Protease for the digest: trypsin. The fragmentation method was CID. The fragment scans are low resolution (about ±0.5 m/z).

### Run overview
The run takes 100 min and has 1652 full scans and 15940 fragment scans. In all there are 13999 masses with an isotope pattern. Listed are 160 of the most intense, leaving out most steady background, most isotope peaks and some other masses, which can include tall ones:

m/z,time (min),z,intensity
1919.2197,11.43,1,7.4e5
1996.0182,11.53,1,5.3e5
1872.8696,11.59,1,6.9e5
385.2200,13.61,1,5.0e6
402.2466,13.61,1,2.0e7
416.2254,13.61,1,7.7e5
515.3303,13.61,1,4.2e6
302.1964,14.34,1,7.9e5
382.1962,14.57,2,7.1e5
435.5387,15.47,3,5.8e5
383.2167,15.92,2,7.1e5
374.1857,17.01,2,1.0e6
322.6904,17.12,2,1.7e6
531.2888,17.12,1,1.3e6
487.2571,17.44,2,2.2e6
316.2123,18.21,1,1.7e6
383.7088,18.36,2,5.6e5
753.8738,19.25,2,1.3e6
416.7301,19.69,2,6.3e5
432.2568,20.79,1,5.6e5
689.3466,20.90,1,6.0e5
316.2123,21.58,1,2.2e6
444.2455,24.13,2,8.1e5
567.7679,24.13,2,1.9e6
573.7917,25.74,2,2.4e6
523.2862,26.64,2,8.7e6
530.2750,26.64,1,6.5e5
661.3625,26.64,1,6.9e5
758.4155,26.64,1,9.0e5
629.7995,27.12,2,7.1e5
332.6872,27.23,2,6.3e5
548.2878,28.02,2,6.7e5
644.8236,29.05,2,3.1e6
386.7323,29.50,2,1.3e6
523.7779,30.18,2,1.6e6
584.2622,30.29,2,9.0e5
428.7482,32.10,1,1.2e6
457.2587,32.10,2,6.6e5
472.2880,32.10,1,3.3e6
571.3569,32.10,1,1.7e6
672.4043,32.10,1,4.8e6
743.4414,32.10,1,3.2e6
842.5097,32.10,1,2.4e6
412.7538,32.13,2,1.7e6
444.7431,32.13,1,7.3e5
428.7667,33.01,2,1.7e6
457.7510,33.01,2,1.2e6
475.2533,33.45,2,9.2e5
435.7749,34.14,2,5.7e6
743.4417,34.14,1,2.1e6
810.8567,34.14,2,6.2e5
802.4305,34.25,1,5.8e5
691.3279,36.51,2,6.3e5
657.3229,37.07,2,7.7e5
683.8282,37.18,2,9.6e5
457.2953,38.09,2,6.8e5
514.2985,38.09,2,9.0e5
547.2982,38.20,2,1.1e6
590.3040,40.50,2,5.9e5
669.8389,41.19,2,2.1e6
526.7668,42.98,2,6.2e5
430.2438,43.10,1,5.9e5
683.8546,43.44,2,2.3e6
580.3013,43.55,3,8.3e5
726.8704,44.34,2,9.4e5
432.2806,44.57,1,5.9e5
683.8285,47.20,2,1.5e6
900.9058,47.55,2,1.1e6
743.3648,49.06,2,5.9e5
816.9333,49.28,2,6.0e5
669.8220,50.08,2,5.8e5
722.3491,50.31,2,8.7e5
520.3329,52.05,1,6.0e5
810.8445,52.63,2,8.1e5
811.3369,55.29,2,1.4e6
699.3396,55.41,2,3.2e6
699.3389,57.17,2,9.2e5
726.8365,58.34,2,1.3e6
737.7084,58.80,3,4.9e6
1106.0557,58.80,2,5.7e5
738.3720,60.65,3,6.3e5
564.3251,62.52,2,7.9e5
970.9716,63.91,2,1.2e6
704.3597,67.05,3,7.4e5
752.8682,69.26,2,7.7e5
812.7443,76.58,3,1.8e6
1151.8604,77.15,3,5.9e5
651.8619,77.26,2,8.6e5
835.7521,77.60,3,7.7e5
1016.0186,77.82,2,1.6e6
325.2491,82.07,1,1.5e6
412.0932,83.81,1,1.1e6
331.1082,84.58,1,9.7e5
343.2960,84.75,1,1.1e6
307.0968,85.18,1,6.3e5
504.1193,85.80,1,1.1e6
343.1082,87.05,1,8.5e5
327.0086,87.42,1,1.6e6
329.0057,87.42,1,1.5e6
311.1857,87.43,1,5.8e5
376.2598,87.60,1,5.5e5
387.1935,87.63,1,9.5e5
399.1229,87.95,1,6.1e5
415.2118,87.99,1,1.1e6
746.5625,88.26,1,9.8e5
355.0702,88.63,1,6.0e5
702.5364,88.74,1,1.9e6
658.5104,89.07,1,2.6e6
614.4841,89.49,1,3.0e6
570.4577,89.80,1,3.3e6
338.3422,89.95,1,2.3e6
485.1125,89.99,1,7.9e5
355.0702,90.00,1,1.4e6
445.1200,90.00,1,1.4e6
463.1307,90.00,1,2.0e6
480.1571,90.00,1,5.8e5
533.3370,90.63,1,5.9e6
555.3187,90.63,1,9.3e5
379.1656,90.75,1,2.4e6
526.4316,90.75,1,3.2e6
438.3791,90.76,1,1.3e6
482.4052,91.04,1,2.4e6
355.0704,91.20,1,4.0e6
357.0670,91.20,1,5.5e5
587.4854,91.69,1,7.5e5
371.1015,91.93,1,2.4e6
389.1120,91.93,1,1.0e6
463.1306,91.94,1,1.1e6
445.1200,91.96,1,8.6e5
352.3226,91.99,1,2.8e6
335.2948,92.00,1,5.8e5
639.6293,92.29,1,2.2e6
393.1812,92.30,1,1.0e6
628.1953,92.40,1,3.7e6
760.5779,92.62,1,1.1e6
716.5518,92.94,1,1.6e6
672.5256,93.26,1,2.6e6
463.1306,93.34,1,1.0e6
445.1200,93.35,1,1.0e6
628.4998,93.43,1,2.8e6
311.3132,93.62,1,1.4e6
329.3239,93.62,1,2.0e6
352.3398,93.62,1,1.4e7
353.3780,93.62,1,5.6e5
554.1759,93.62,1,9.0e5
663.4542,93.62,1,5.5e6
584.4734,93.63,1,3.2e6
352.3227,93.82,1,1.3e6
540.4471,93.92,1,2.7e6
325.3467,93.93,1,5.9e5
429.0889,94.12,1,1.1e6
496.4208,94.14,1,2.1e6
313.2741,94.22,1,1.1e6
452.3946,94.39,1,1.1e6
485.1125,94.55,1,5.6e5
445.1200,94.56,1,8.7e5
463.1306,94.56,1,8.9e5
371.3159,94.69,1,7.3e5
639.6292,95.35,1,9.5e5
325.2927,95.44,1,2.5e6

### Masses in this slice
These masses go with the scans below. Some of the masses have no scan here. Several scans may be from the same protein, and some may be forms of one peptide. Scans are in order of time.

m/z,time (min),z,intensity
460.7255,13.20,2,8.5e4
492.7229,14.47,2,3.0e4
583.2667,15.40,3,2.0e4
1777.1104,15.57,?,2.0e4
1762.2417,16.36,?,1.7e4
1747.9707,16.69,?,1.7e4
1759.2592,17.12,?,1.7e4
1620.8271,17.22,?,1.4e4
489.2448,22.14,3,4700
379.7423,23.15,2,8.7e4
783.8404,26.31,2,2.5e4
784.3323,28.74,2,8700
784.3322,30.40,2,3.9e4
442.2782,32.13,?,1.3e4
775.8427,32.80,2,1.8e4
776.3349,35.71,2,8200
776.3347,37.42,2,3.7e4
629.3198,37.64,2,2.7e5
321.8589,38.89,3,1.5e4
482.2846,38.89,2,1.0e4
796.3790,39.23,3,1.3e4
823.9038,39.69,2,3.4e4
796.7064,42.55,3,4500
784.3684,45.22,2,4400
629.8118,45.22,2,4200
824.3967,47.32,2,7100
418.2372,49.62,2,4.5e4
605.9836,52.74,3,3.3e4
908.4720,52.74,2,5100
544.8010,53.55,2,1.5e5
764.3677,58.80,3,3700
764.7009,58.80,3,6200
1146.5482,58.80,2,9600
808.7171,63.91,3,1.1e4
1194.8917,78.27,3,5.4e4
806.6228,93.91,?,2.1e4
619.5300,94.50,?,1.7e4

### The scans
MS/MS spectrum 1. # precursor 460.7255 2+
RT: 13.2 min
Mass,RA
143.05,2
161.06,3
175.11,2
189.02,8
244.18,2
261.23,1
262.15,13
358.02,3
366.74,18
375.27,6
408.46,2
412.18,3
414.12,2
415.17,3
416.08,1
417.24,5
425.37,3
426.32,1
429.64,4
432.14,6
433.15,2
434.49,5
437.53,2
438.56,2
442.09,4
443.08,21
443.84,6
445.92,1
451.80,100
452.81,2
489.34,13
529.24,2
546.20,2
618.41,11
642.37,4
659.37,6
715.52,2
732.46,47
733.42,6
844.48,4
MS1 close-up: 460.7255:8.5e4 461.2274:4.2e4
Fragment ions:
262.15 → y2 +SR
375.27 → y3 +I
489.34 → y4 +N
618.41 → y5 +E
732.46 → y6 +N
366.74 → y6(2+)
417.24 → y7(2+) +T
189.02 → b2 +ST
432.14 → b4 +NE
546.20 → b5 +N
659.37 → b6 +I
244.18 → y2-H2O
715.52 → y6-NH3
415.17 → b4-NH3
529.24 → b5-NH3
642.37 → b6-NH3
161.06 → a2
451.80 → prec-H2O(2+)
433.15 → b4 M+1
733.42 → y6 M+1
ID: STNENISR
Posterior probability: 0.99
Not ruled out: n/a
From: Putative cell wall binding repeat-containing protein (SAMN02745229_04032, A0A1M6G673, Butyrivibrio fibrisolvens)

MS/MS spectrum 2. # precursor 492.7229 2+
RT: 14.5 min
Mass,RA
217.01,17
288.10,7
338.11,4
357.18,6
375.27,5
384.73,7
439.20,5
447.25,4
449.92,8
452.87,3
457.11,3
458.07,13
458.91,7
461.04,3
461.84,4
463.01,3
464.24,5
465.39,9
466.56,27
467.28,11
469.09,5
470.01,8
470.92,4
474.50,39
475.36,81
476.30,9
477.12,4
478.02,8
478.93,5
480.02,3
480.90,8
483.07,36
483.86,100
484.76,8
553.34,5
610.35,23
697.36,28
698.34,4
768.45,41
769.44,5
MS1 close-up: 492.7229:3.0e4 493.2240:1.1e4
Fragment ions:
338.11 → y2 +YR
439.20 → y3 +T
553.34 → y4 +N
610.35 → y5 +G
697.36 → y6 +S
768.45 → y7 +A
384.73 → y7(2+)
217.01 → b2 +TD
288.10 → b3 +A
375.27 → b4 +S
357.18 → b4-H2O
483.86 → prec-H2O(2+)
698.34 → y6 M+1
769.44 → y7 M+1
ID: TDASGNTYR
Posterior probability: 0.99
Not ruled out: n/a
From: Putative cell wall binding repeat-containing protein (SAMN02745229_04032, A0A1M6G673, Butyrivibrio fibrisolvens)

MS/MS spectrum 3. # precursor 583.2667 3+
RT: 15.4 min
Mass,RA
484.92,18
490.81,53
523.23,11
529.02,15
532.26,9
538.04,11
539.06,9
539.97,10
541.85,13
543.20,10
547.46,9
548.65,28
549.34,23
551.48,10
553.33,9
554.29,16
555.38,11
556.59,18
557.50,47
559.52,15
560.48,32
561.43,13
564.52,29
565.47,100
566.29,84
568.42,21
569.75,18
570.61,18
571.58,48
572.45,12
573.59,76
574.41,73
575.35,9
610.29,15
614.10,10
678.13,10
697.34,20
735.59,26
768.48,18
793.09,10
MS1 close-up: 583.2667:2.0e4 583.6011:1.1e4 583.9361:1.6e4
Against scan 2, the neutral mass is about 763.35 Da heavier. Recurring here: that scan's y4, y5, y6 and y7.
Fragment ions:
553.33 → y4
610.29 → y5 +G
697.34 → y6 +S
768.48 → y7 +A
614.10 → y11(2+)
678.13 → y12(2+) +K
735.59 → y13(2+) +D
793.09 → y14(2+) +D
569.75 → b10(2+)
490.81 → b8(2+) or y13(3+)
ID: YDDKNKTDASGNTYR
Posterior probability: 0.99
Not ruled out: n/a
From: Putative cell wall binding repeat-containing protein (SAMN02745229_04032, A0A1M6G673, Butyrivibrio fibrisolvens)

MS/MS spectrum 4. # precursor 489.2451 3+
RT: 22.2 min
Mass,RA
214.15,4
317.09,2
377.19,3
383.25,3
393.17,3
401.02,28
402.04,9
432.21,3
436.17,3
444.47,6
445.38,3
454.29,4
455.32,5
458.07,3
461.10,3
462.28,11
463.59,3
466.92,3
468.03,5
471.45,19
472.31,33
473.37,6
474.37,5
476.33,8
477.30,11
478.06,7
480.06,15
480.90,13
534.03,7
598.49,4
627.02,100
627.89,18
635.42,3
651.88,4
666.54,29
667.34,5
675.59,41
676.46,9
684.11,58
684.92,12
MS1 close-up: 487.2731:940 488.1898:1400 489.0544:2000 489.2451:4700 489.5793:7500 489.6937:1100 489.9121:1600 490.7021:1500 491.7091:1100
Fragment ions:
393.17 → y3 +VM[Oxidation]K
635.42 → y5 +EI
476.33 → y8(2+) +TSK
627.02 → y11(2+) +GED
684.11 → y12(2+) +N
214.15 → b2 +VN
383.25 → b4-NH3
ID: VNGEDTSKEIVM[Oxidation]K
Posterior probability: 0.99
Not ruled out: n/a
From: Putative cell wall binding repeat-containing protein (SAMN02745229_04032, A0A1M6G673, Butyrivibrio fibrisolvens)

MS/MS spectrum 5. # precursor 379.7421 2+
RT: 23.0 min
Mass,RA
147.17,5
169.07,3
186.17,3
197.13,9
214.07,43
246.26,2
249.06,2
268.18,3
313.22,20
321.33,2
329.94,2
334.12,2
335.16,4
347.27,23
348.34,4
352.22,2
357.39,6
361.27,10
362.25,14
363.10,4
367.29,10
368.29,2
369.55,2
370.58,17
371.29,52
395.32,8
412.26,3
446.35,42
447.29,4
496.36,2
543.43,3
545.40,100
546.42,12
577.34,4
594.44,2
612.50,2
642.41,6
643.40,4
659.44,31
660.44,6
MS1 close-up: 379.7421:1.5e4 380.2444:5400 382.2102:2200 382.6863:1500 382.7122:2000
Fragment ions:
147.17 → y1 +K
246.26 → y2 +V
347.27 → y3 +T
446.35 → y4 +V
545.40 → y5 +V
659.44 → y6 +N
214.07 → b2 +VN
313.22 → b3 +V
412.26 → b4 +V
612.50 → b6 +TV
642.41 → y6-NH3
197.13 → b2-NH3
395.32 → b4-NH3
496.36 → b5-NH3
594.44 → b6-H2O
186.17 → a2
370.58 → prec-H2O(2+)
447.29 → y4 M+1
546.42 → y5 M+1
660.44 → y6 M+1
ID: VNVVTVK
Posterior probability: 0.99
Not ruled out: n/a
From: Putative cell wall binding repeat-containing protein (SAMN02745229_04032, A0A1M6G673, Butyrivibrio fibrisolvens)

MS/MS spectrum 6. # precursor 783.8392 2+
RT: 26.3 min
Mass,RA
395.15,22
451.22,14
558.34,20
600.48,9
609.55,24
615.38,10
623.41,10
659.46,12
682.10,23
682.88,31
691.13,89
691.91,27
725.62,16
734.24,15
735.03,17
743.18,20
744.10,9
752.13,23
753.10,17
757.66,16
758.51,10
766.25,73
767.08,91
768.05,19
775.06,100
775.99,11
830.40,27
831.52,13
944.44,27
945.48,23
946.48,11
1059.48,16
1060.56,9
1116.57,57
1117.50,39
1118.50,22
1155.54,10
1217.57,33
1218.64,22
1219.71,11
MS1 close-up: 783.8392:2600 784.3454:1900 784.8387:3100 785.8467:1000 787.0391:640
Fragment ions:
395.15 → y3 +TM[Oxidation]K
558.34 → y4 +Y
659.46 → y5 +T
830.40 → y7 +GN
944.44 → y8 +N
1059.48 → y9 +D
1116.57 → y10 +G
1217.57 → y11 +T
609.55 → y11(2+)
691.13 → y12(2+) +Y
734.24 → y13(2+) +S
451.22 → b4
623.41 → b6 +GD
600.48 → y11-H2O(2+)
1155.54 → b11-NH3
775.06 → prec-H2O(2+)
831.52 → y7 M+1
1060.56 → y9 M+1
1117.50 → y10 M+1
1218.64 → y11 M+1
ID: VSYTGDNGNTYTM[Oxidation]K
Posterior probability: 0.99
Not ruled out: n/a
From: Putative cell wall binding repeat-containing protein (SAMN02745229_04032, A0A1M6G673, Butyrivibrio fibrisolvens)

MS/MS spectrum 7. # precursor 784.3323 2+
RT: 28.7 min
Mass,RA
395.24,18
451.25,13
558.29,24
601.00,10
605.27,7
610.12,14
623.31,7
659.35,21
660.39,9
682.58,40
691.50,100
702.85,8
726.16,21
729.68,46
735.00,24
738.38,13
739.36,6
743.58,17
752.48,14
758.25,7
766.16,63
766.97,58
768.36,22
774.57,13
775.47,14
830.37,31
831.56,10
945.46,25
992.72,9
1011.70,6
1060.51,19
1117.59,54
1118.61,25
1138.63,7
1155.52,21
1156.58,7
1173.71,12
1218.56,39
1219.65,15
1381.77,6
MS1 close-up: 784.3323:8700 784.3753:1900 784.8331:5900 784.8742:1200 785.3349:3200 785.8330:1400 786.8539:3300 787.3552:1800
Compared with scan 6, the neutral mass is about 0.99 Da heavier. Shared peaks include that scan's b4, b6, y3, y4, y5, y7 and y12(2+).
Fragment ions:
395.24 → y3 +TM[Oxidation]K
558.29 → y4 +Y
659.35 → y5 +T
830.37 → y7 +GN
945.46 → y8 +N[Deamidated]
1060.51 → y9 +D
1117.59 → y10 +G
1218.56 → y11 +T
610.12 → y11(2+)
1381.77 → y12 +Y
691.50 → y12(2+)
735.00 → y13(2+) +S
451.25 → b4
623.31 → b6 +GD
738.38 → b7 +N[Deamidated]
601.00 → y11-H2O(2+)
605.27 → b6-H2O
1155.52 → b11-H2O
775.47 → prec-H2O(2+)
660.39 → y5 M+1
739.36 → b7 M+1
831.56 → y7 M+1
1118.61 → y10 M+1
1219.65 → y11 M+1
ID: VSYTGDN[Deamidated]GNTYTM[Oxidation]K
Posterior probability: 0.95
Not ruled out: n/a
From: Putative cell wall binding repeat-containing protein (SAMN02745229_04032, A0A1M6G673, Butyrivibrio fibrisolvens)

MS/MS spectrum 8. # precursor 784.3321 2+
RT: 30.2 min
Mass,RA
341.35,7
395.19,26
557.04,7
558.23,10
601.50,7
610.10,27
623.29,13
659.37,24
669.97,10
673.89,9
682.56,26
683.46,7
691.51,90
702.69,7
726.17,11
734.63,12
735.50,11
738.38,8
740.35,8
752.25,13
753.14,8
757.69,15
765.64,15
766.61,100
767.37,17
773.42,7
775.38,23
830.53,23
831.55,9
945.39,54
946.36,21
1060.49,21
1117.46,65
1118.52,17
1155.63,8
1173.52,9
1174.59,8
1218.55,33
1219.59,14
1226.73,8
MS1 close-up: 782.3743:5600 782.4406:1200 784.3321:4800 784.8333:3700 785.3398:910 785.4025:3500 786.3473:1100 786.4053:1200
Same precursor as scan 7. The peaks in common include scan 7's y5, y7, y8, y9, y10, y11, y11(2+) and y12(2+).
Fragment ions:
395.19 → y3 +TM[Oxidation]K
558.23 → y4 +Y
659.37 → y5 +T
773.42 → y6 +N
830.53 → y7 +G
945.39 → y8 +N[Deamidated]
1060.49 → y9 +D
1117.46 → y10 +G
1218.55 → y11 +T
610.10 → y11(2+)
691.51 → y12(2+) +Y
623.29 → b6
738.38 → b7 +N[Deamidated]
1173.52 → b11
1155.63 → b11-H2O
775.38 → prec-H2O(2+)
831.55 → y7 M+1
946.36 → y8 M+1
1118.52 → y10 M+1
1174.59 → b11 M+1
1219.59 → y11 M+1
ID: VSYTGDN[Deamidated]GNTYTM[Oxidation]K
Posterior probability: 0.98
Not ruled out: n/a
From: Putative cell wall binding repeat-containing protein (SAMN02745229_04032, A0A1M6G673, Butyrivibrio fibrisolvens)

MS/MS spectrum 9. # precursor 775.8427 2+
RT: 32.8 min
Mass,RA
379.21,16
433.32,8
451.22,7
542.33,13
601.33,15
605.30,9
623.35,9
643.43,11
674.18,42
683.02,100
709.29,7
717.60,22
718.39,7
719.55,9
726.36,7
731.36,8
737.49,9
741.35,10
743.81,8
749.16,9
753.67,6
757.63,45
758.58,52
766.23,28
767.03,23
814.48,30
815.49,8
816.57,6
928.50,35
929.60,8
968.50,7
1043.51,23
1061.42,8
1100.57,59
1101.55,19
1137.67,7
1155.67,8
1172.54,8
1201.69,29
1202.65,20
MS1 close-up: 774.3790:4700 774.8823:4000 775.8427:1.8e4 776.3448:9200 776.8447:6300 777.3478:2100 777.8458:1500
Relative to scan 6, this peptide measures about 15.99 Da lighter. Shared peaks include scan 6's b4 and b6. Shifted by that mass: scan 6's y3 to 379.21, y4 to 542.33, y5 to 643.43, y7 to 814.48, y8 to 928.50.
Fragment ions:
379.21 → y3 +TMK
542.33 → y4 +Y
643.43 → y5 +T
757.63 → y6 +N
814.48 → y7 +G
928.50 → y8 +N
1043.51 → y9 +D
1100.57 → y10 +G
1201.69 → y11 +T
601.33 → y11(2+)
683.02 → y12(2+) +Y
726.36 → y13(2+) +S
451.22 → b4
623.35 → b6 +GD
737.49 → b7 +N
1172.54 → b11
717.60 → y13-H2O(2+)
433.32 → b4-H2O
605.30 → b6-H2O
1155.67 → b11-NH3
815.49 → y7 M+1
929.60 → y8 M+1
1101.55 → y10 M+1
1202.65 → y11 M+1
ID: VSYTGDNGNTYTMK
Posterior probability: 0.99
Not ruled out: n/a
From: Putative cell wall binding repeat-containing protein (SAMN02745229_04032, A0A1M6G673, Butyrivibrio fibrisolvens)

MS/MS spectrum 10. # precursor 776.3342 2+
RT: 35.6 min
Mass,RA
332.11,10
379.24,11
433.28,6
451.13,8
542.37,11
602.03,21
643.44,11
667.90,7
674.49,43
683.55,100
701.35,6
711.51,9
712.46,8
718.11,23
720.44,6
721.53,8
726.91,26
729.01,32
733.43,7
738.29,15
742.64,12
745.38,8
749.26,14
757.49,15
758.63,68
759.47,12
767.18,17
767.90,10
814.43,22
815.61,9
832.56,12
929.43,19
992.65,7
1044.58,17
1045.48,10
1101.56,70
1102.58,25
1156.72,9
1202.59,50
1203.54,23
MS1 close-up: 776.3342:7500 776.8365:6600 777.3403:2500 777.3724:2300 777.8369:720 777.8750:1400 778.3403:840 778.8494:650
Compared with scan 9, the neutral mass is about 0.98 Da heavier. The peaks in common include that scan's b4, y3, y4, y5, y6 and y7.
Fragment ions:
379.24 → y3 +TMK
542.37 → y4 +Y
643.44 → y5 +T
757.49 → y6 +N
814.43 → y7 +G
929.43 → y8 +N[Deamidated]
1044.58 → y9 +D
1101.56 → y10 +G
1202.59 → y11 +T
602.03 → y11(2+)
683.55 → y12(2+) +Y
726.91 → y13(2+) +S
451.13 → b4
738.29 → b7 +GDN[Deamidated]
674.49 → y12-H2O(2+)
718.11 → y13-H2O(2+)
332.11 → b3-H2O
433.28 → b4-H2O
720.44 → b7-H2O
721.53 → b7-NH3
992.65 → b10-H2O
815.61 → y7 M+1
1045.48 → y9 M+1
1102.58 → y10 M+1
1203.54 → y11 M+1
ID: VSYTGDN[Deamidated]GNTYTMK
Posterior probability: 0.99
Not ruled out: n/a
From: Putative cell wall binding repeat-containing protein (SAMN02745229_04032, A0A1M6G673, Butyrivibrio fibrisolvens)

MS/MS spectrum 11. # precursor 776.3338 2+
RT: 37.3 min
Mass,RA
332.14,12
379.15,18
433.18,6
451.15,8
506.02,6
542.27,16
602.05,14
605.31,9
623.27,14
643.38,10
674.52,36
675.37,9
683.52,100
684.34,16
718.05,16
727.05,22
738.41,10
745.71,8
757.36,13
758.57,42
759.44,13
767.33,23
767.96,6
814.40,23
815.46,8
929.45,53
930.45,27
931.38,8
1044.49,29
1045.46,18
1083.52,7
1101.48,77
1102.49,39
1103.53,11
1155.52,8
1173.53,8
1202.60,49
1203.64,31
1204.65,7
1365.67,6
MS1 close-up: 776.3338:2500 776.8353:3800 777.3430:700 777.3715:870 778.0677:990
The same precursor as scan 10, but 2 min later. Shared peaks include scan 10's y7, y8, y9, y10, y11, y11(2+), y12(2+) and y13(2+).
Fragment ions:
379.15 → y3 +TMK
542.27 → y4 +Y
643.38 → y5 +T
757.36 → y6 +N
814.40 → y7 +G
929.45 → y8 +N[Deamidated]
1044.49 → y9 +D
1101.48 → y10 +G
1202.60 → y11 +T
602.05 → y11(2+)
1365.67 → y12 +Y
683.52 → y12(2+)
727.05 → y13(2+) +S
451.15 → b4
623.27 → b6 +GD
738.41 → b7 +N[Deamidated]
1173.53 → b11
1083.52 → y10-H2O
674.52 → y12-H2O(2+)
718.05 → y13-H2O(2+)
332.14 → b3-H2O
433.18 → b4-H2O
605.31 → b6-H2O
1155.52 → b11-H2O
815.46 → y7 M+1
930.45 → y8 M+1
1045.46 → y9 M+1
1102.49 → y10 M+1
1203.64 → y11 M+1
ID: VSYTGDN[Deamidated]GNTYTMK
Posterior probability: 0.99
Not ruled out: n/a
From: Putative cell wall binding repeat-containing protein (SAMN02745229_04032, A0A1M6G673, Butyrivibrio fibrisolvens)

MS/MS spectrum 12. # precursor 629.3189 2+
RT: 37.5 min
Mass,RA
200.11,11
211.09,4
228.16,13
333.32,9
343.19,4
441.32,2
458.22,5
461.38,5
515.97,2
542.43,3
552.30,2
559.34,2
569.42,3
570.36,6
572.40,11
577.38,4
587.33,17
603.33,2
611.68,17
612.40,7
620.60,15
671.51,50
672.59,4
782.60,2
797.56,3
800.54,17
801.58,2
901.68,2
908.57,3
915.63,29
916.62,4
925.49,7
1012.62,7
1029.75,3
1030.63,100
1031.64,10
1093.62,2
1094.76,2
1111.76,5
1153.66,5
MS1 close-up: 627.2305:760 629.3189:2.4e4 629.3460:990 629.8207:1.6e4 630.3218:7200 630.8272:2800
Fragment ions:
333.32 → y3 +SVK
461.38 → y4 +Q
671.51 → y6 +PI
800.54 → y7 +E
915.63 → y8 +D
1030.63 → y9 +D
572.40 → y10(2+) +L
228.16 → b2 +NL
343.19 → b3 +D
458.22 → b4 +D
587.33 → b5 +E
797.56 → b7 +PI
925.49 → b8 +Q
1111.76 → b10 +SV
782.60 → y7-H2O
211.09 → b2-NH3
441.32 → b4-NH3
569.42 → b5-H2O
570.36 → b5-NH3
908.57 → b8-NH3
1093.62 → b10-H2O
200.11 → a2
559.34 → a5
620.60 → prec-H2O(2+)
672.59 → y6 M+1
801.58 → y7 M+1
916.62 → y8 M+1
1031.64 → y9 M+1
1094.76 → b10-H2O M+1
ID: NLDDEPIQSVK
Posterior probability: 0.99
Not ruled out: n/a
From: Putative cell wall binding repeat-containing protein (SAMN02745229_04032, A0A1M6G673, Butyrivibrio fibrisolvens)

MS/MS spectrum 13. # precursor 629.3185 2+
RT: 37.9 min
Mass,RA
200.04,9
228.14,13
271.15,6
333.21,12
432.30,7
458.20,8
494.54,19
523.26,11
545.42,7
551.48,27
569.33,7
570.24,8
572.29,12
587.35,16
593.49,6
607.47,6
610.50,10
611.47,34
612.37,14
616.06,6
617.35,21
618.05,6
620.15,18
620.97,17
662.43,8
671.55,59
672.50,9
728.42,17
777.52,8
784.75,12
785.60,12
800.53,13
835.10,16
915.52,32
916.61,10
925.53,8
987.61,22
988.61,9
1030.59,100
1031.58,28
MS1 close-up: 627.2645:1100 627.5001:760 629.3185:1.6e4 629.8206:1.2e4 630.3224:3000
The same precursor as scan 12 and at about the same time. Shared peaks include scan 12's b5, b8, y3, y6, y7, y8, y9 and y10(2+).
Fragment ions:
333.21 → y3 +SVK
671.55 → y6 +PIQ
800.53 → y7 +E
915.52 → y8 +D
1030.59 → y9 +D
572.29 → y10(2+) +L
228.14 → b2 +NL
458.20 → b4 +DD
587.35 → b5 +E
925.53 → b8 +PIQ
569.33 → b5-H2O
570.24 → b5-NH3
200.04 → a2
672.50 → y6 M+1
916.61 → y8 M+1
1031.58 → y9 M+1
ID: NLDDEPIQSVK
Posterior probability: 0.99
Not ruled out: n/a
From: Putative cell wall binding repeat-containing protein (SAMN02745229_04032, A0A1M6G673, Butyrivibrio fibrisolvens)

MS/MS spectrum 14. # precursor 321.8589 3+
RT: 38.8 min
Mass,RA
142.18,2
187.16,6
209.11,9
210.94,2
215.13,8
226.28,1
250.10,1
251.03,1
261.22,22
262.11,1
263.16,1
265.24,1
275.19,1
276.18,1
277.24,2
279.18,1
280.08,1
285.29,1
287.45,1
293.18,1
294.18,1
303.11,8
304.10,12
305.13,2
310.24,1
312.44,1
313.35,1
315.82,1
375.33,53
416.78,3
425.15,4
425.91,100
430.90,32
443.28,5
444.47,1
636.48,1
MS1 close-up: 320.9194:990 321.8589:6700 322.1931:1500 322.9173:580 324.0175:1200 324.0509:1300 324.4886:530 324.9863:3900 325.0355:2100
Fragment ions:
303.11 → y2 +RK
261.22 → y4(2+) +AF
375.33 → y6(2+) +LD
425.91 → y7(2+) +T
215.13 → b2 +IT
443.28 → b4 +LD
416.78 → y7-H2O(2+)
425.15 → b4-H2O
187.16 → a2
444.47 → b4 M+1
ID: ITLDAFRK
Posterior probability: 0.95
Not ruled out: n/a
From: Putative cell wall binding repeat-containing protein (SAMN02745229_04032, A0A1M6G673, Butyrivibrio fibrisolvens)

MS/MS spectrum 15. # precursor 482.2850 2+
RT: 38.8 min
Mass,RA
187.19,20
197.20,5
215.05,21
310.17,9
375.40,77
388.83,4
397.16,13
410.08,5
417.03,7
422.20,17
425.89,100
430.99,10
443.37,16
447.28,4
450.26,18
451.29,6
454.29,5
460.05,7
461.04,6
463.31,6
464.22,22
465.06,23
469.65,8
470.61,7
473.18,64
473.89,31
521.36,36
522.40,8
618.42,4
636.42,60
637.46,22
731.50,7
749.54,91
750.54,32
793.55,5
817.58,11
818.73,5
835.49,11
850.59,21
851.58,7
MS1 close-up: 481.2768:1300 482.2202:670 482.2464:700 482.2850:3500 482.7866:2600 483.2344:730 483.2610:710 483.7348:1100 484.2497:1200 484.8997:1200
Same neutral mass as scan 14, in a different charge state and at about the same time. Shared peaks include that scan's b4, y6(2+) and y7(2+).
Fragment ions:
450.26 → y3 +FRK
521.36 → y4 +A
636.42 → y5 +D
749.54 → y6 +L
375.40 → y6(2+)
850.59 → y7 +T
425.89 → y7(2+)
443.37 → b4
817.58 → b7 +AFR
618.42 → y5-H2O
731.50 → y6-H2O
197.20 → b2-H2O
187.19 → a2
473.18 → prec-H2O(2+)
451.29 → y3 M+1
522.40 → y4 M+1
637.46 → y5 M+1
750.54 → y6 M+1
818.73 → b7 M+1
851.58 → y7 M+1
ID: ITLDAFRK
Posterior probability: 0.95
Not ruled out: n/a
From: Putative cell wall binding repeat-containing protein (SAMN02745229_04032, A0A1M6G673, Butyrivibrio fibrisolvens)

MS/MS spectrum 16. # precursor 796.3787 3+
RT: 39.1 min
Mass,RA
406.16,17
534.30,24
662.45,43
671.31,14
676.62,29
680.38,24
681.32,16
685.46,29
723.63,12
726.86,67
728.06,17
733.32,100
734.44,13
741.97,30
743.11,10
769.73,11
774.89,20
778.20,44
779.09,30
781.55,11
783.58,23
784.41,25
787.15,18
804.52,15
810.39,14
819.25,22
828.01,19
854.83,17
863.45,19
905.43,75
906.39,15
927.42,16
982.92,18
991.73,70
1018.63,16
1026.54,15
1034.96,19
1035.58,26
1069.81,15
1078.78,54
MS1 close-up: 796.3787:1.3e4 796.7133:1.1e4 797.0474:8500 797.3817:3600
Fragment ions:
406.16 → y4
534.30 → y5 +Q
662.45 → y6 +Q
733.32 → y7 +A
804.52 → y8 +A
905.43 → y9 +T
1018.63 → y10 +I
726.86 → y14(2+)
685.46 → b12(2+)
741.97 → b13(2+) +I
828.01 → b15(2+) +TA
863.45 → b16(2+) +A
927.42 → b17(2+) +Q
991.73 → b18(2+) +Q
1034.96 → b19(2+) +S
1078.78 → b20(2+) +S
734.44 → y7 M+1
906.39 → y9 M+1
ID: FNTTDNKNDVGYITAAQQSSGR
Posterior probability: 0.99
Not ruled out: n/a
From: Putative cell wall binding repeat-containing protein (SAMN02745229_04032, A0A1M6G673, Butyrivibrio fibrisolvens)

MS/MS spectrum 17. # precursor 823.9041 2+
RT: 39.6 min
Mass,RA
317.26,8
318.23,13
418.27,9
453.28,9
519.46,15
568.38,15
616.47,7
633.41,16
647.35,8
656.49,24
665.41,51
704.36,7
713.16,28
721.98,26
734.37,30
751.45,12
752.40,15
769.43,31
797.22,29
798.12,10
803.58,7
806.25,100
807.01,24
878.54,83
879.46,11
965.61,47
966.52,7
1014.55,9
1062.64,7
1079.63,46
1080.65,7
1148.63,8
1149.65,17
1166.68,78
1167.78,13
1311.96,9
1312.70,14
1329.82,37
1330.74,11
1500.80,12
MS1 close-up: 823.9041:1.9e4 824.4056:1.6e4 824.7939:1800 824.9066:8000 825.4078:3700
Fragment ions:
317.26 → y3 +GLK
418.27 → y4 +T
519.46 → y5 +T
633.41 → y6 +N
734.37 → y7 +T
878.54 → y9 +GS
965.61 → y10 +S
1079.63 → y11 +N
1166.68 → y12 +S
1329.82 → y13 +Y
721.98 → y14(2+) +I
318.23 → b3 +GFI
568.38 → b5 +YS
769.43 → b7 +NS
1014.55 → b10 +GST
1500.80 → b15
616.47 → y6-NH3
803.58 → y8-H2O
1062.64 → y11-NH3
1148.63 → y12-H2O
1149.65 → y12-NH3
656.49 → y13-H2O(2+)
713.16 → y14-H2O(2+)
751.45 → b7-H2O
752.40 → b7-NH3
453.28 → a4
665.41 → b6-NH3 or y13(2+)
1312.70 → b13-H2O or y13-NH3
879.46 → y9 M+1
966.52 → y10 M+1
1080.65 → y11 M+1
1167.78 → y12 M+1
ID: GFIYSNSGSTNTTGLK
Posterior probability: 0.99
Not ruled out: n/a
From: Putative cell wall binding repeat-containing protein (SAMN02745229_04032, A0A1M6G673, Butyrivibrio fibrisolvens)

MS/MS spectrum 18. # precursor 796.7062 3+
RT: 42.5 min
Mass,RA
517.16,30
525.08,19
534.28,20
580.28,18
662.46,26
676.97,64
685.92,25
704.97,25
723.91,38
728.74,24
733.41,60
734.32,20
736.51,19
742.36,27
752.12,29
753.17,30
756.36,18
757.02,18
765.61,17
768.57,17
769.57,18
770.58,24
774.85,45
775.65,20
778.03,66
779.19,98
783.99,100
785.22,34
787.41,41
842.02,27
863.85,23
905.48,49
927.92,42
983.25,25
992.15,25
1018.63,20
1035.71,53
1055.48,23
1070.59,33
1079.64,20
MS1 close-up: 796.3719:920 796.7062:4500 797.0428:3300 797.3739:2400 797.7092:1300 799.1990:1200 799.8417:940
Relative to scan 16, the neutral mass is about 0.98 Da heavier. The peaks in common include that scan's b16(2+), b17(2+), b18(2+), y5, y6, y7, y9 and y10.
Fragment ions:
534.28 → y5
662.46 → y6 +Q
733.41 → y7 +A
905.48 → y9 +TA
1018.63 → y10 +I
783.99 → y15(2+)
580.28 → b5
685.92 → b12(2+)
742.36 → b13(2+) +I
863.85 → b16(2+) +TAA
927.92 → b17(2+) +Q
992.15 → b18(2+) +Q
1035.71 → b19(2+) +S
734.32 → y7 M+1
ID: FN[Deamidated]TTDNKNDVGYITAAQQSSGR
Posterior probability: 0.50
Not ruled out: FNTTDN[Deamidated]KNDVGYITAAQQSSGR (confidence 0.15); FNTTDNKN[Deamidated]DVGYITAAQQSSGR (confidence 0.15)
Same sequence; the site is what is uncertain.
From: Putative cell wall binding repeat-containing protein (SAMN02745229_04032, A0A1M6G673, Butyrivibrio fibrisolvens)

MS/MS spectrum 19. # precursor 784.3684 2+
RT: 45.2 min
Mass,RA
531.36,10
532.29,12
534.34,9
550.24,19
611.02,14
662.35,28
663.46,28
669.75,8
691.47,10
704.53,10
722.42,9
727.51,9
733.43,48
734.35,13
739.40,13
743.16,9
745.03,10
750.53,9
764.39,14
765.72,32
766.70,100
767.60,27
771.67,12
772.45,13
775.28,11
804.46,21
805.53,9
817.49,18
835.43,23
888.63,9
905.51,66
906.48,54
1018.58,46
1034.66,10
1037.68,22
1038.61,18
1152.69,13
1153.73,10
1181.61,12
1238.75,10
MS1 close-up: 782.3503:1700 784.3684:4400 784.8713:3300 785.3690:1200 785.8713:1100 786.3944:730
Relative to scan 16, the neutral mass is about 819.39 Da lighter. Shared peaks include that scan's y5, y6, y7, y8, y9 and y10.
Fragment ions:
534.34 → y5
662.35 → y6 +Q
733.43 → y7 +A
804.46 → y8 +A
905.51 → y9 +T
1018.58 → y10 +I
1181.61 → y11 +Y
1238.75 → y12 +G
550.24 → b5
663.46 → b6 +I
764.39 → b7 +T
835.43 → b8 +A
1034.66 → b10 +AQ
532.29 → b5-H2O
817.49 → b8-H2O
775.28 → prec-H2O(2+)
734.35 → y7 M+1
805.53 → y8 M+1
ID: N[Deamidated]DVGYITAAQQSSGR
Posterior probability: 0.95
Not ruled out: n/a
From: Putative cell wall binding repeat-containing protein (SAMN02745229_04032, A0A1M6G673, Butyrivibrio fibrisolvens)

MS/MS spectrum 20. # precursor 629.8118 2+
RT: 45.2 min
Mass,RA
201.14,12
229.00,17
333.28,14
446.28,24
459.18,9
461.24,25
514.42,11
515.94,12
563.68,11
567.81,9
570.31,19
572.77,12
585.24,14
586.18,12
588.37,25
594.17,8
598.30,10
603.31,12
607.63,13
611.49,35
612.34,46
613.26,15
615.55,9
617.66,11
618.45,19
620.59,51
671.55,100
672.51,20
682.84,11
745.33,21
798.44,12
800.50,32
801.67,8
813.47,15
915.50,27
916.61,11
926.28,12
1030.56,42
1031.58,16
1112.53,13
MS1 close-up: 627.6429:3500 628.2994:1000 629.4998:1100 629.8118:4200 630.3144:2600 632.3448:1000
Relative to scan 12, the neutral mass is about 0.99 Da heavier. The peaks in common include that scan's y3, y4, y6, y7, y8 and y9.
Fragment ions:
333.28 → y3 +SVK
461.24 → y4 +Q
671.55 → y6 +PI
800.50 → y7 +E
915.50 → y8 +D
1030.56 → y9 +D
515.94 → y9(2+)
459.18 → b4
588.37 → b5 +E
798.44 → b7 +PI
1112.53 → b10 +QSV
570.31 → b5-H2O
201.14 → a2
620.59 → prec-H2O(2+)
672.51 → y6 M+1
801.67 → y7 M+1
916.61 → y8 M+1
1031.58 → y9 M+1
ID: N[Deamidated]LDDEPIQSVK
Posterior probability: 0.95
Not ruled out: n/a
From: Putative cell wall binding repeat-containing protein (SAMN02745229_04032, A0A1M6G673, Butyrivibrio fibrisolvens)

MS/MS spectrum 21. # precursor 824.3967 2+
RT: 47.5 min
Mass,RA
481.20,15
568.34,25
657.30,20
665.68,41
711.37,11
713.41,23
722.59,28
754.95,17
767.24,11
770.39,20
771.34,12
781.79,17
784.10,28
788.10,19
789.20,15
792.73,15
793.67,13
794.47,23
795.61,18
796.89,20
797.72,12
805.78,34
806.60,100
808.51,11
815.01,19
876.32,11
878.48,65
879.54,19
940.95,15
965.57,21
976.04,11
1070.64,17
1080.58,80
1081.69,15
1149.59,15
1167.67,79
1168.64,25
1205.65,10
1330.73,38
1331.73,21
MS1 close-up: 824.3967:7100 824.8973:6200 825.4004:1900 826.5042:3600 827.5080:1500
Compared with scan 17, this peptide measures about 0.99 Da heavier. The peaks in common include scan 17's b5, y9 and y10.
Fragment ions:
878.48 → y9
965.57 → y10 +S
1080.58 → y11 +N[Deamidated]
1167.67 → y12 +S
1330.73 → y13 +Y
665.68 → y13(2+)
722.59 → y14(2+) +I
481.20 → b4
568.34 → b5 +S
770.39 → b7 +N[Deamidated]S
1149.59 → y12-H2O
771.34 → b7 M+1
879.54 → y9 M+1
1081.69 → y11 M+1
1168.64 → y12 M+1
ID: GFIYSN[Deamidated]SGSTNTTGLK
Posterior probability: 0.98
Not ruled out: n/a
From: Putative cell wall binding repeat-containing protein (SAMN02745229_04032, A0A1M6G673, Butyrivibrio fibrisolvens)

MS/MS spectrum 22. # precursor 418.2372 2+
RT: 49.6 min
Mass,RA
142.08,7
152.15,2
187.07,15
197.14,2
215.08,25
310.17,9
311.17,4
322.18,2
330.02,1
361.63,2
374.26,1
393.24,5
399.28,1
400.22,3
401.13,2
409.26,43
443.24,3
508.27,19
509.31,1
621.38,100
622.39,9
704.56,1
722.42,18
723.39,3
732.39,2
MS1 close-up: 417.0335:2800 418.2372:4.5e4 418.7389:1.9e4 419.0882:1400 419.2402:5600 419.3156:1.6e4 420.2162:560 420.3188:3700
Compared with scan 14, this peptide measures about 128.10 Da lighter. The peaks in common include that scan's b2 and b4. Shifted by that mass, divided by the ion's charge: scan 14's y7(2+) to 361.63 (y6(2+) here).
Fragment ions:
322.18 → y2 +FR
393.24 → y3 +A
508.27 → y4 +D
621.38 → y5 +L
722.42 → y6 +T
361.63 → y6(2+)
215.08 → b2 +IT
443.24 → b4 +LD
197.14 → b2-H2O
310.17 → b3-H2O
187.07 → a2
409.26 → prec-H2O(2+)
509.31 → y4 M+1
622.39 → y5 M+1
723.39 → y6 M+1
ID: ITLDAFR
Posterior probability: 0.99
Not ruled out: n/a
From: Putative cell wall binding repeat-containing protein (SAMN02745229_04032, A0A1M6G673, Butyrivibrio fibrisolvens)

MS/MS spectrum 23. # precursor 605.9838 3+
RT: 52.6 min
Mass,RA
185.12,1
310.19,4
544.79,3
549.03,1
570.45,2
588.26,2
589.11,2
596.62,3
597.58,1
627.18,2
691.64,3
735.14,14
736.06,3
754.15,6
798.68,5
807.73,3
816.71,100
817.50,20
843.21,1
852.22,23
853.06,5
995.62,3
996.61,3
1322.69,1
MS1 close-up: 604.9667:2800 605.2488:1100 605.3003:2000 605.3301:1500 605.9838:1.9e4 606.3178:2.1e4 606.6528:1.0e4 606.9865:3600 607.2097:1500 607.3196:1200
Fragment ions:
310.19 → y2 +YK
691.64 → y12(2+)
735.14 → y13(2+) +S
816.71 → y14(2+) +Y
544.79 → y14(3+)
852.22 → y15(2+) +A
185.12 → b2 +IA
754.15 → b14(2+)
ID: IAYSEIITVGTDKDYK
Posterior probability: 0.90
Not ruled out: n/a
From: Putative cell wall binding repeat-containing protein (SAMN02745229_04032, A0A1M6G673, Butyrivibrio fibrisolvens)

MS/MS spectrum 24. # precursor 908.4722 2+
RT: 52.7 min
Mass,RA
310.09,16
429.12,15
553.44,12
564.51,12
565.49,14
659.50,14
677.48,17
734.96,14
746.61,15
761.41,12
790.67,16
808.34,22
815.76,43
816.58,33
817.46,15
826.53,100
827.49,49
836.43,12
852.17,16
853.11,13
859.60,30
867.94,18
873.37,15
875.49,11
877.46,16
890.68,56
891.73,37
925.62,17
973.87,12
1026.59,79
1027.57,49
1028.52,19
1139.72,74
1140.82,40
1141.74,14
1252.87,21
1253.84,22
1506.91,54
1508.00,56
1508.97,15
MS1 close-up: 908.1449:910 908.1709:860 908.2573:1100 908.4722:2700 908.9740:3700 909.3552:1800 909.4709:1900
Fragment ions:
553.44 → y4
826.53 → y7 +GTD
925.62 → y8 +V
1026.59 → y9 +T
1139.72 → y10 +I
1252.87 → y11 +I
734.96 → y13(2+) +SE
852.17 → y15(2+) +AY
564.51 → b5
677.48 → b6 +I
790.67 → b7 +I
1506.91 → b14
659.50 → b6-H2O
827.49 → y7 M+1
1027.57 → y9 M+1
1140.82 → y10 M+1
1508.00 → b14 M+1
ID: IAYSEIITVGTDKDYK
Posterior probability: 0.99
Not ruled out: n/a
From: Putative cell wall binding repeat-containing protein (SAMN02745229_04032, A0A1M6G673, Butyrivibrio fibrisolvens)

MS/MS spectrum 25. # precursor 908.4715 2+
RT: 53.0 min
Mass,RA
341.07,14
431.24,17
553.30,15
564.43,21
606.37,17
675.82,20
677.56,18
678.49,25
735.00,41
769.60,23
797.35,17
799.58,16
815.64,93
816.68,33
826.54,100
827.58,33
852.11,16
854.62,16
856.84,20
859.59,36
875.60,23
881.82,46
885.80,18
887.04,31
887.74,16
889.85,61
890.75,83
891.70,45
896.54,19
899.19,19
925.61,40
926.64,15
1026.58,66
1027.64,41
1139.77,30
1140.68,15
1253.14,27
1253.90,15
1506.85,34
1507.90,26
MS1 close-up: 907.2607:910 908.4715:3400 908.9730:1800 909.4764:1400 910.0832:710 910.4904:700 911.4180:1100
The same precursor as scan 24 and at about the same time. Recurring here: scan 24's b14, y4, y7, y8, y9, y10, y13(2+) and y15(2+).
Fragment ions:
553.30 → y4
769.60 → y6 +TD
826.54 → y7 +G
925.61 → y8 +V
1026.58 → y9 +T
1139.77 → y10 +I
735.00 → y13(2+) +SEI
852.11 → y15(2+) +AY
564.43 → b5
677.56 → b6 +I
1506.85 → b14
827.58 → y7 M+1
926.64 → y8 M+1
1027.64 → y9 M+1
1140.68 → y10 M+1
1507.90 → b14 M+1
ID: IAYSEIITVGTDKDYK
Posterior probability: 0.99
Not ruled out: n/a
From: Putative cell wall binding repeat-containing protein (SAMN02745229_04032, A0A1M6G673, Butyrivibrio fibrisolvens)

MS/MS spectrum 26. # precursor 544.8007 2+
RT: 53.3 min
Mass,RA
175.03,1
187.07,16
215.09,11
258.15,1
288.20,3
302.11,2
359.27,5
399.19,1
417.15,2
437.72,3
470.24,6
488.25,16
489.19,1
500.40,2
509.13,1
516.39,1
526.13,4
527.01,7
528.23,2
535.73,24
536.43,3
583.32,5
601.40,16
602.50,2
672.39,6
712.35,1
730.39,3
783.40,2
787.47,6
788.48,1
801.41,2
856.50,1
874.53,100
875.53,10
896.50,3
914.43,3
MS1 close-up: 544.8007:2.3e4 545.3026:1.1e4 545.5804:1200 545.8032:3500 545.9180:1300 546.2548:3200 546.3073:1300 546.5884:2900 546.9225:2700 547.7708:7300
Fragment ions:
288.20 → y2 +IR
359.27 → y3 +A
601.40 → y5 +IE
672.39 → y6 +A
787.47 → y7 +D
874.53 → y8 +S
437.72 → y8(2+)
215.09 → b2 +TI
302.11 → b3 +S
730.39 → b7
801.41 → b8 +A
914.43 → b9 +I
856.50 → y8-H2O
399.19 → b4-H2O
712.35 → b7-H2O
783.40 → b8-H2O
896.50 → b9-H2O
187.07 → a2
488.25 → y4 or b5
535.73 → prec-H2O(2+)
602.50 → y5 M+1
788.48 → y7 M+1
875.53 → y8 M+1
ID: TISDAIEAIR
Posterior probability: 0.99
Not ruled out: n/a
From: Putative cell wall binding repeat-containing protein (SAMN02745229_04032, A0A1M6G673, Butyrivibrio fibrisolvens)

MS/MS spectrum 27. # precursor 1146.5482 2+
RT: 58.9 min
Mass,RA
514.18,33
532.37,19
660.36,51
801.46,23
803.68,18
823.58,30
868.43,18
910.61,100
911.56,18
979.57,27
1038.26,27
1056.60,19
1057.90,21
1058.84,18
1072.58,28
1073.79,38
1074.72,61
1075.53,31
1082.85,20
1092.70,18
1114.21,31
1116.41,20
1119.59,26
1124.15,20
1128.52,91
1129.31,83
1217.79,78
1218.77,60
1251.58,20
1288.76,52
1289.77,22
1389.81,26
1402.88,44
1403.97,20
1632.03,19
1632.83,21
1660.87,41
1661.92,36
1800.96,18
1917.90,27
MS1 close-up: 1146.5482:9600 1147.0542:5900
Fragment ions:
660.36 → y6
823.58 → y7 +Y
910.61 → y8 +S
1073.79 → y9 +Y
1217.79 → y11 +GS
1288.76 → y12 +A
1402.88 → y13 +N
1660.87 → y15 +EE
532.37 → b5
1074.72 → b10
1632.03 → b15
1056.60 → b10-H2O
1800.96 → b17-NH3
911.56 → y8 M+1
1075.53 → b10 M+1
1289.77 → y12 M+1
1403.97 → y13 M+1
1661.92 → y15 M+1
ID: TVTTEVEENAGSYSYSVVLDK selected as M+1
Posterior probability: 0.75
Not ruled out: TVTTEVEEN[Deamidated]AGSYSYSVVLDK (confidence 0.15)
A deamidated peptide is hard to tell from a heavier isotope of the unmodified one.
From: Putative cell wall binding repeat-containing protein (SAMN02745229_04032, A0A1M6G673, Butyrivibrio fibrisolvens)

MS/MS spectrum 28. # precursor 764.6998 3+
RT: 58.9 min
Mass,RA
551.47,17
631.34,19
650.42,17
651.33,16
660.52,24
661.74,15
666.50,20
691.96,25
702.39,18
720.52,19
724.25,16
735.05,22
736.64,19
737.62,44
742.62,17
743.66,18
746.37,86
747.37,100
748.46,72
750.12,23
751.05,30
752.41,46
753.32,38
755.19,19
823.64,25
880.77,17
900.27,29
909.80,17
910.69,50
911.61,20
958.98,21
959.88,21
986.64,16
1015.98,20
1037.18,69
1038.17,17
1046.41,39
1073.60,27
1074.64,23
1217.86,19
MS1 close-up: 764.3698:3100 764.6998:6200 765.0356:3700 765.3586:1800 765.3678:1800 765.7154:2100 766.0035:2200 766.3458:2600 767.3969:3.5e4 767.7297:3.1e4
Fragment ions:
660.52 → y6
823.64 → y7 +Y
910.69 → y8 +S
1217.86 → y11 +GSY
702.39 → y13(2+) +N[Deamidated]A
1046.41 → y19(2+)
631.34 → b6
691.96 → b13(2+)
1015.98 → b19(2+)
1073.60 → y9 or b20(2+)
911.61 → y8 M+1
ID: TVTTEVEEN[Deamidated]AGSYSYSVVLDK
Posterior probability: 0.80
Not ruled out: TVTTEVEENAGSYSYSVVLDK selected as M+1 (confidence 0.05)
A deamidated peptide is hard to tell from a heavier isotope of the unmodified one.
From: Putative cell wall binding repeat-containing protein (SAMN02745229_04032, A0A1M6G673, Butyrivibrio fibrisolvens)

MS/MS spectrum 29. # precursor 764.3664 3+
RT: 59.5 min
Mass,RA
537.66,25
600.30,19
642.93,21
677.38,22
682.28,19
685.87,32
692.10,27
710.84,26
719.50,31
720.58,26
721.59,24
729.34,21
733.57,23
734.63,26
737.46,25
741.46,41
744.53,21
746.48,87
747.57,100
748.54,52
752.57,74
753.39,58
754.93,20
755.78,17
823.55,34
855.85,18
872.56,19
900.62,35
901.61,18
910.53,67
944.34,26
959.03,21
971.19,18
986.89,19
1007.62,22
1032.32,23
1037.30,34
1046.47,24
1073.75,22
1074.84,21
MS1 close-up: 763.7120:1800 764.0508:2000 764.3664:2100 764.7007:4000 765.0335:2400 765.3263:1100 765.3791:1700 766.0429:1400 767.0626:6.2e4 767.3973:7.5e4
Fragment ions:
823.55 → y7
910.53 → y8 +S
1073.75 → y9 +Y
959.03 → b18(2+)
900.62 → b17-H2O(2+)
ID: TVTTEVEENAGSYSYSVVLDK
Posterior probability: 0.90
Not ruled out: n/a
From: Putative cell wall binding repeat-containing protein (SAMN02745229_04032, A0A1M6G673, Butyrivibrio fibrisolvens)

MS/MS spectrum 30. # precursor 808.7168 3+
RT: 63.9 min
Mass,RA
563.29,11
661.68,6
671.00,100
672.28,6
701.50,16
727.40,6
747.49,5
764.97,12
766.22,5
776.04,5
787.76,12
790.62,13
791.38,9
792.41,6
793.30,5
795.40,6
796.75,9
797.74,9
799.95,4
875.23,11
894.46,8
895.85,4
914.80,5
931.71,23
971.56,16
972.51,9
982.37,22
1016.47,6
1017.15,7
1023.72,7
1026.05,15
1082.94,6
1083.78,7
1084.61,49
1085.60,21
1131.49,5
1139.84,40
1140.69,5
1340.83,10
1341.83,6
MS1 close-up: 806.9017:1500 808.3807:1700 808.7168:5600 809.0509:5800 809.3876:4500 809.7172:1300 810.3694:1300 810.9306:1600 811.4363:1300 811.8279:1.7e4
Fragment ions:
563.29 → y5
747.49 → y7 +AL
894.46 → y8 +M[Oxidation]
1023.72 → y9 +E
1340.83 → y12 +PGY
671.00 → y12(2+)
727.40 → y13(2+) +L
971.56 → b9
1084.61 → b10 +L
701.50 → b13(2+) +PGY
766.22 → b14(2+) +E
875.23 → b16(2+) +M[Oxidation]A
931.71 → b17(2+) +L
982.37 → b18(2+) +T
1082.94 → b20(2+) +SD
1139.84 → b21(2+) +I
972.51 → b9 M+1
1085.60 → b10 M+1
1341.83 → y12 M+1
ID: DGQYHVEAALPGYEM[Oxidation]ALTSDIK
Posterior probability: 0.90
Not ruled out: n/a
From: Putative cell wall binding repeat-containing protein (SAMN02745229_04032, A0A1M6G673, Butyrivibrio fibrisolvens)

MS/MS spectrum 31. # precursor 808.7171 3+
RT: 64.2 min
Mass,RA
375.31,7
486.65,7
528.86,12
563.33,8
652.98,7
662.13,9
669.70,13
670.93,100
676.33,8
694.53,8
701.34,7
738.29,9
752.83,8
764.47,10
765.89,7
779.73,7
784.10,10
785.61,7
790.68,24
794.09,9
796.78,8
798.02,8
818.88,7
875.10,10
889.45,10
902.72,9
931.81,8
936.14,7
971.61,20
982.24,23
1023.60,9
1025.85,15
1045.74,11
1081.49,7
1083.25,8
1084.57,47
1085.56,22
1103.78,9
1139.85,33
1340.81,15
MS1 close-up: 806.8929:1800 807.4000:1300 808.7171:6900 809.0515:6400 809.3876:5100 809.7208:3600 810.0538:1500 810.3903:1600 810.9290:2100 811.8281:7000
The same precursor as scan 30 and at about the same time. Shared peaks include that scan's b17(2+), b18(2+), b20(2+), b21(2+), y5, y9, y12 and y12(2+).
Fragment ions:
375.31 → y3 +DIK
563.33 → y5 +TS
676.33 → y6 +L
1023.60 → y9 +EM[Oxidation]A
1340.81 → y12 +PGY
670.93 → y12(2+)
971.61 → b9
486.65 → b9(2+)
1084.57 → b10 +L
701.34 → b13(2+) +PGY
765.89 → b14(2+) +E
875.10 → b16(2+) +M[Oxidation]A
931.81 → b17(2+) +L
982.24 → b18(2+) +T
1025.85 → b19(2+) +S
1083.25 → b20(2+) +D
1139.85 → b21(2+) +I
662.13 → y12-H2O(2+)
1085.56 → b10 M+1
ID: DGQYHVEAALPGYEM[Oxidation]ALTSDIK
Posterior probability: 0.99
Not ruled out: n/a
From: Putative cell wall binding repeat-containing protein (SAMN02745229_04032, A0A1M6G673, Butyrivibrio fibrisolvens)

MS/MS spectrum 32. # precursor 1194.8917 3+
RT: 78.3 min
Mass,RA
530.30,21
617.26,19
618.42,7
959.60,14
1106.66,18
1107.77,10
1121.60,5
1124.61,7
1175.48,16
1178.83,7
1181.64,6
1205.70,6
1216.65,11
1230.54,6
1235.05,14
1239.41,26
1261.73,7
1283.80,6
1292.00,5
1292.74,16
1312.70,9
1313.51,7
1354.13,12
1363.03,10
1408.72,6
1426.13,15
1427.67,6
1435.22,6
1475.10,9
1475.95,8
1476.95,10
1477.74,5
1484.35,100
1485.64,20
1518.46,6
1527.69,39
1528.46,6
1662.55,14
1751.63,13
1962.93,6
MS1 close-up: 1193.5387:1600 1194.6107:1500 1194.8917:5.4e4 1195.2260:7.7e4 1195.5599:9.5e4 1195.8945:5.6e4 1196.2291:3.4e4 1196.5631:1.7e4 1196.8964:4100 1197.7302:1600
Fragment ions:
530.30 → y5
617.26 → y6 +S
959.60 → y9 +TQL
1106.66 → y10 +F
1205.70 → y11 +V
1235.05 → y23(2+)
1292.00 → y24(2+) +D
1485.64 → y28(2+)
1216.65 → b12
1239.41 → b24(2+)
1312.70 → b25(2+) +F
1363.03 → b26(2+) +T
1527.69 → b29(2+) +QLS
1354.13 → b26-H2O(2+)
1518.46 → b29-H2O(2+)
1175.48 → y22-H2O(2+) or y22-NH3(2+)
1426.13 → y27-H2O(2+) or y27-NH3(2+)
618.42 → y6 M+1
1107.77 → y10 M+1
ID: ANEVTVTGDIDTPSDFTADDAELVFTQLSPDGNK
Posterior probability: 0.90
Not ruled out: n/a
From: Putative cell wall binding repeat-containing protein (SAMN02745229_04032, A0A1M6G673, Butyrivibrio fibrisolvens)

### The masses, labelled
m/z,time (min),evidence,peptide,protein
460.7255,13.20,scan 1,STNENISR,Putative cell wall binding repeat-containing protein (A0A1M6G673)
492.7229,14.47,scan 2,TDASGNTYR,Putative cell wall binding repeat-containing protein (A0A1M6G673)
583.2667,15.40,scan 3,YDDKNKTDASGNTYR,Putative cell wall binding repeat-containing protein (A0A1M6G673)
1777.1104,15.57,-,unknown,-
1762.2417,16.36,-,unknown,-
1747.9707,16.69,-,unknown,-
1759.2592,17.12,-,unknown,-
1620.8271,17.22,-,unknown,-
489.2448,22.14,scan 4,VNGEDTSKEIVM[Oxidation]K,Putative cell wall binding repeat-containing protein (A0A1M6G673)
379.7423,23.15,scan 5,VNVVTVK,Putative cell wall binding repeat-containing protein (A0A1M6G673)
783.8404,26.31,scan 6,VSYTGDNGNTYTM[Oxidation]K,Putative cell wall binding repeat-containing protein (A0A1M6G673)
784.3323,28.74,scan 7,VSYTGDN[Deamidated]GNTYTM[Oxidation]K,Putative cell wall binding repeat-containing protein (A0A1M6G673)
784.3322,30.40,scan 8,VSYTGDN[Deamidated]GNTYTM[Oxidation]K,Putative cell wall binding repeat-containing protein (A0A1M6G673)
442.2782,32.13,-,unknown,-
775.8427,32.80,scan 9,VSYTGDNGNTYTMK,Putative cell wall binding repeat-containing protein (A0A1M6G673)
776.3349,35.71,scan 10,VSYTGDN[Deamidated]GNTYTMK,Putative cell wall binding repeat-containing protein (A0A1M6G673)
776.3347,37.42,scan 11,VSYTGDN[Deamidated]GNTYTMK,Putative cell wall binding repeat-containing protein (A0A1M6G673)
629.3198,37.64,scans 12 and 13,NLDDEPIQSVK,Putative cell wall binding repeat-containing protein (A0A1M6G673)
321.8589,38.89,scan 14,ITLDAFRK,Putative cell wall binding repeat-containing protein (A0A1M6G673)
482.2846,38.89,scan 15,ITLDAFRK,Putative cell wall binding repeat-containing protein (A0A1M6G673)
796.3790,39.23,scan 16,FNTTDNKNDVGYITAAQQSSGR,Putative cell wall binding repeat-containing protein (A0A1M6G673)
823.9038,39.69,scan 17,GFIYSNSGSTNTTGLK,Putative cell wall binding repeat-containing protein (A0A1M6G673)
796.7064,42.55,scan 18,FN[Deamidated]TTDNKNDVGYITAAQQSSGR (site uncertain),Putative cell wall binding repeat-containing protein (A0A1M6G673)
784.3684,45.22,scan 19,N[Deamidated]DVGYITAAQQSSGR,Putative cell wall binding repeat-containing protein (A0A1M6G673)
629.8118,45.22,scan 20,N[Deamidated]LDDEPIQSVK,Putative cell wall binding repeat-containing protein (A0A1M6G673)
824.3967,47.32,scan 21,GFIYSN[Deamidated]SGSTNTTGLK,Putative cell wall binding repeat-containing protein (A0A1M6G673)
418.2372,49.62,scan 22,ITLDAFR,Putative cell wall binding repeat-containing protein (A0A1M6G673)
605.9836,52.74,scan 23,IAYSEIITVGTDKDYK,Putative cell wall binding repeat-containing protein (A0A1M6G673)
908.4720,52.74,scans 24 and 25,IAYSEIITVGTDKDYK,Putative cell wall binding repeat-containing protein (A0A1M6G673)
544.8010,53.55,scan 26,TISDAIEAIR,Putative cell wall binding repeat-containing protein (A0A1M6G673)
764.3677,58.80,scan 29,TVTTEVEENAGSYSYSVVLDK,Putative cell wall binding repeat-containing protein (A0A1M6G673)
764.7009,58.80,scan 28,TVTTEVEEN[Deamidated]AGSYSYSVVLDK (uncertain),Putative cell wall binding repeat-containing protein (A0A1M6G673)
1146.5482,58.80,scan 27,TVTTEVEENAGSYSYSVVLDK selected as M+1 (uncertain),Putative cell wall binding repeat-containing protein (A0A1M6G673)
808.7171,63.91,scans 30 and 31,DGQYHVEAALPGYEM[Oxidation]ALTSDIK,Putative cell wall binding repeat-containing protein (A0A1M6G673)
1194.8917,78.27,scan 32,ANEVTVTGDIDTPSDFTADDAELVFTQLSPDGNK,Putative cell wall binding repeat-containing protein (A0A1M6G673)
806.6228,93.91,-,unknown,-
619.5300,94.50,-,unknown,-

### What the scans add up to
- Scans 1, 2, 3, 4, 5, 6, 7, 8, 9, 10, 11, 12, 13, 14, 15, 16, 17, 18, 19, 20, 21, 22, 23, 24, 25, 26, 27, 28, 29, 30, 31 and 32: 17 peptides of Putative cell wall binding repeat-containing protein (SAMN02745229_04032, A0A1M6G673, Butyrivibrio fibrisolvens). These scans cover residues 224-262, 290-300, 339-372, 375-395, 440-446, 584-618, 626-651, 886-907, 1032-1039 and 1155-1168 of its 2089 residues.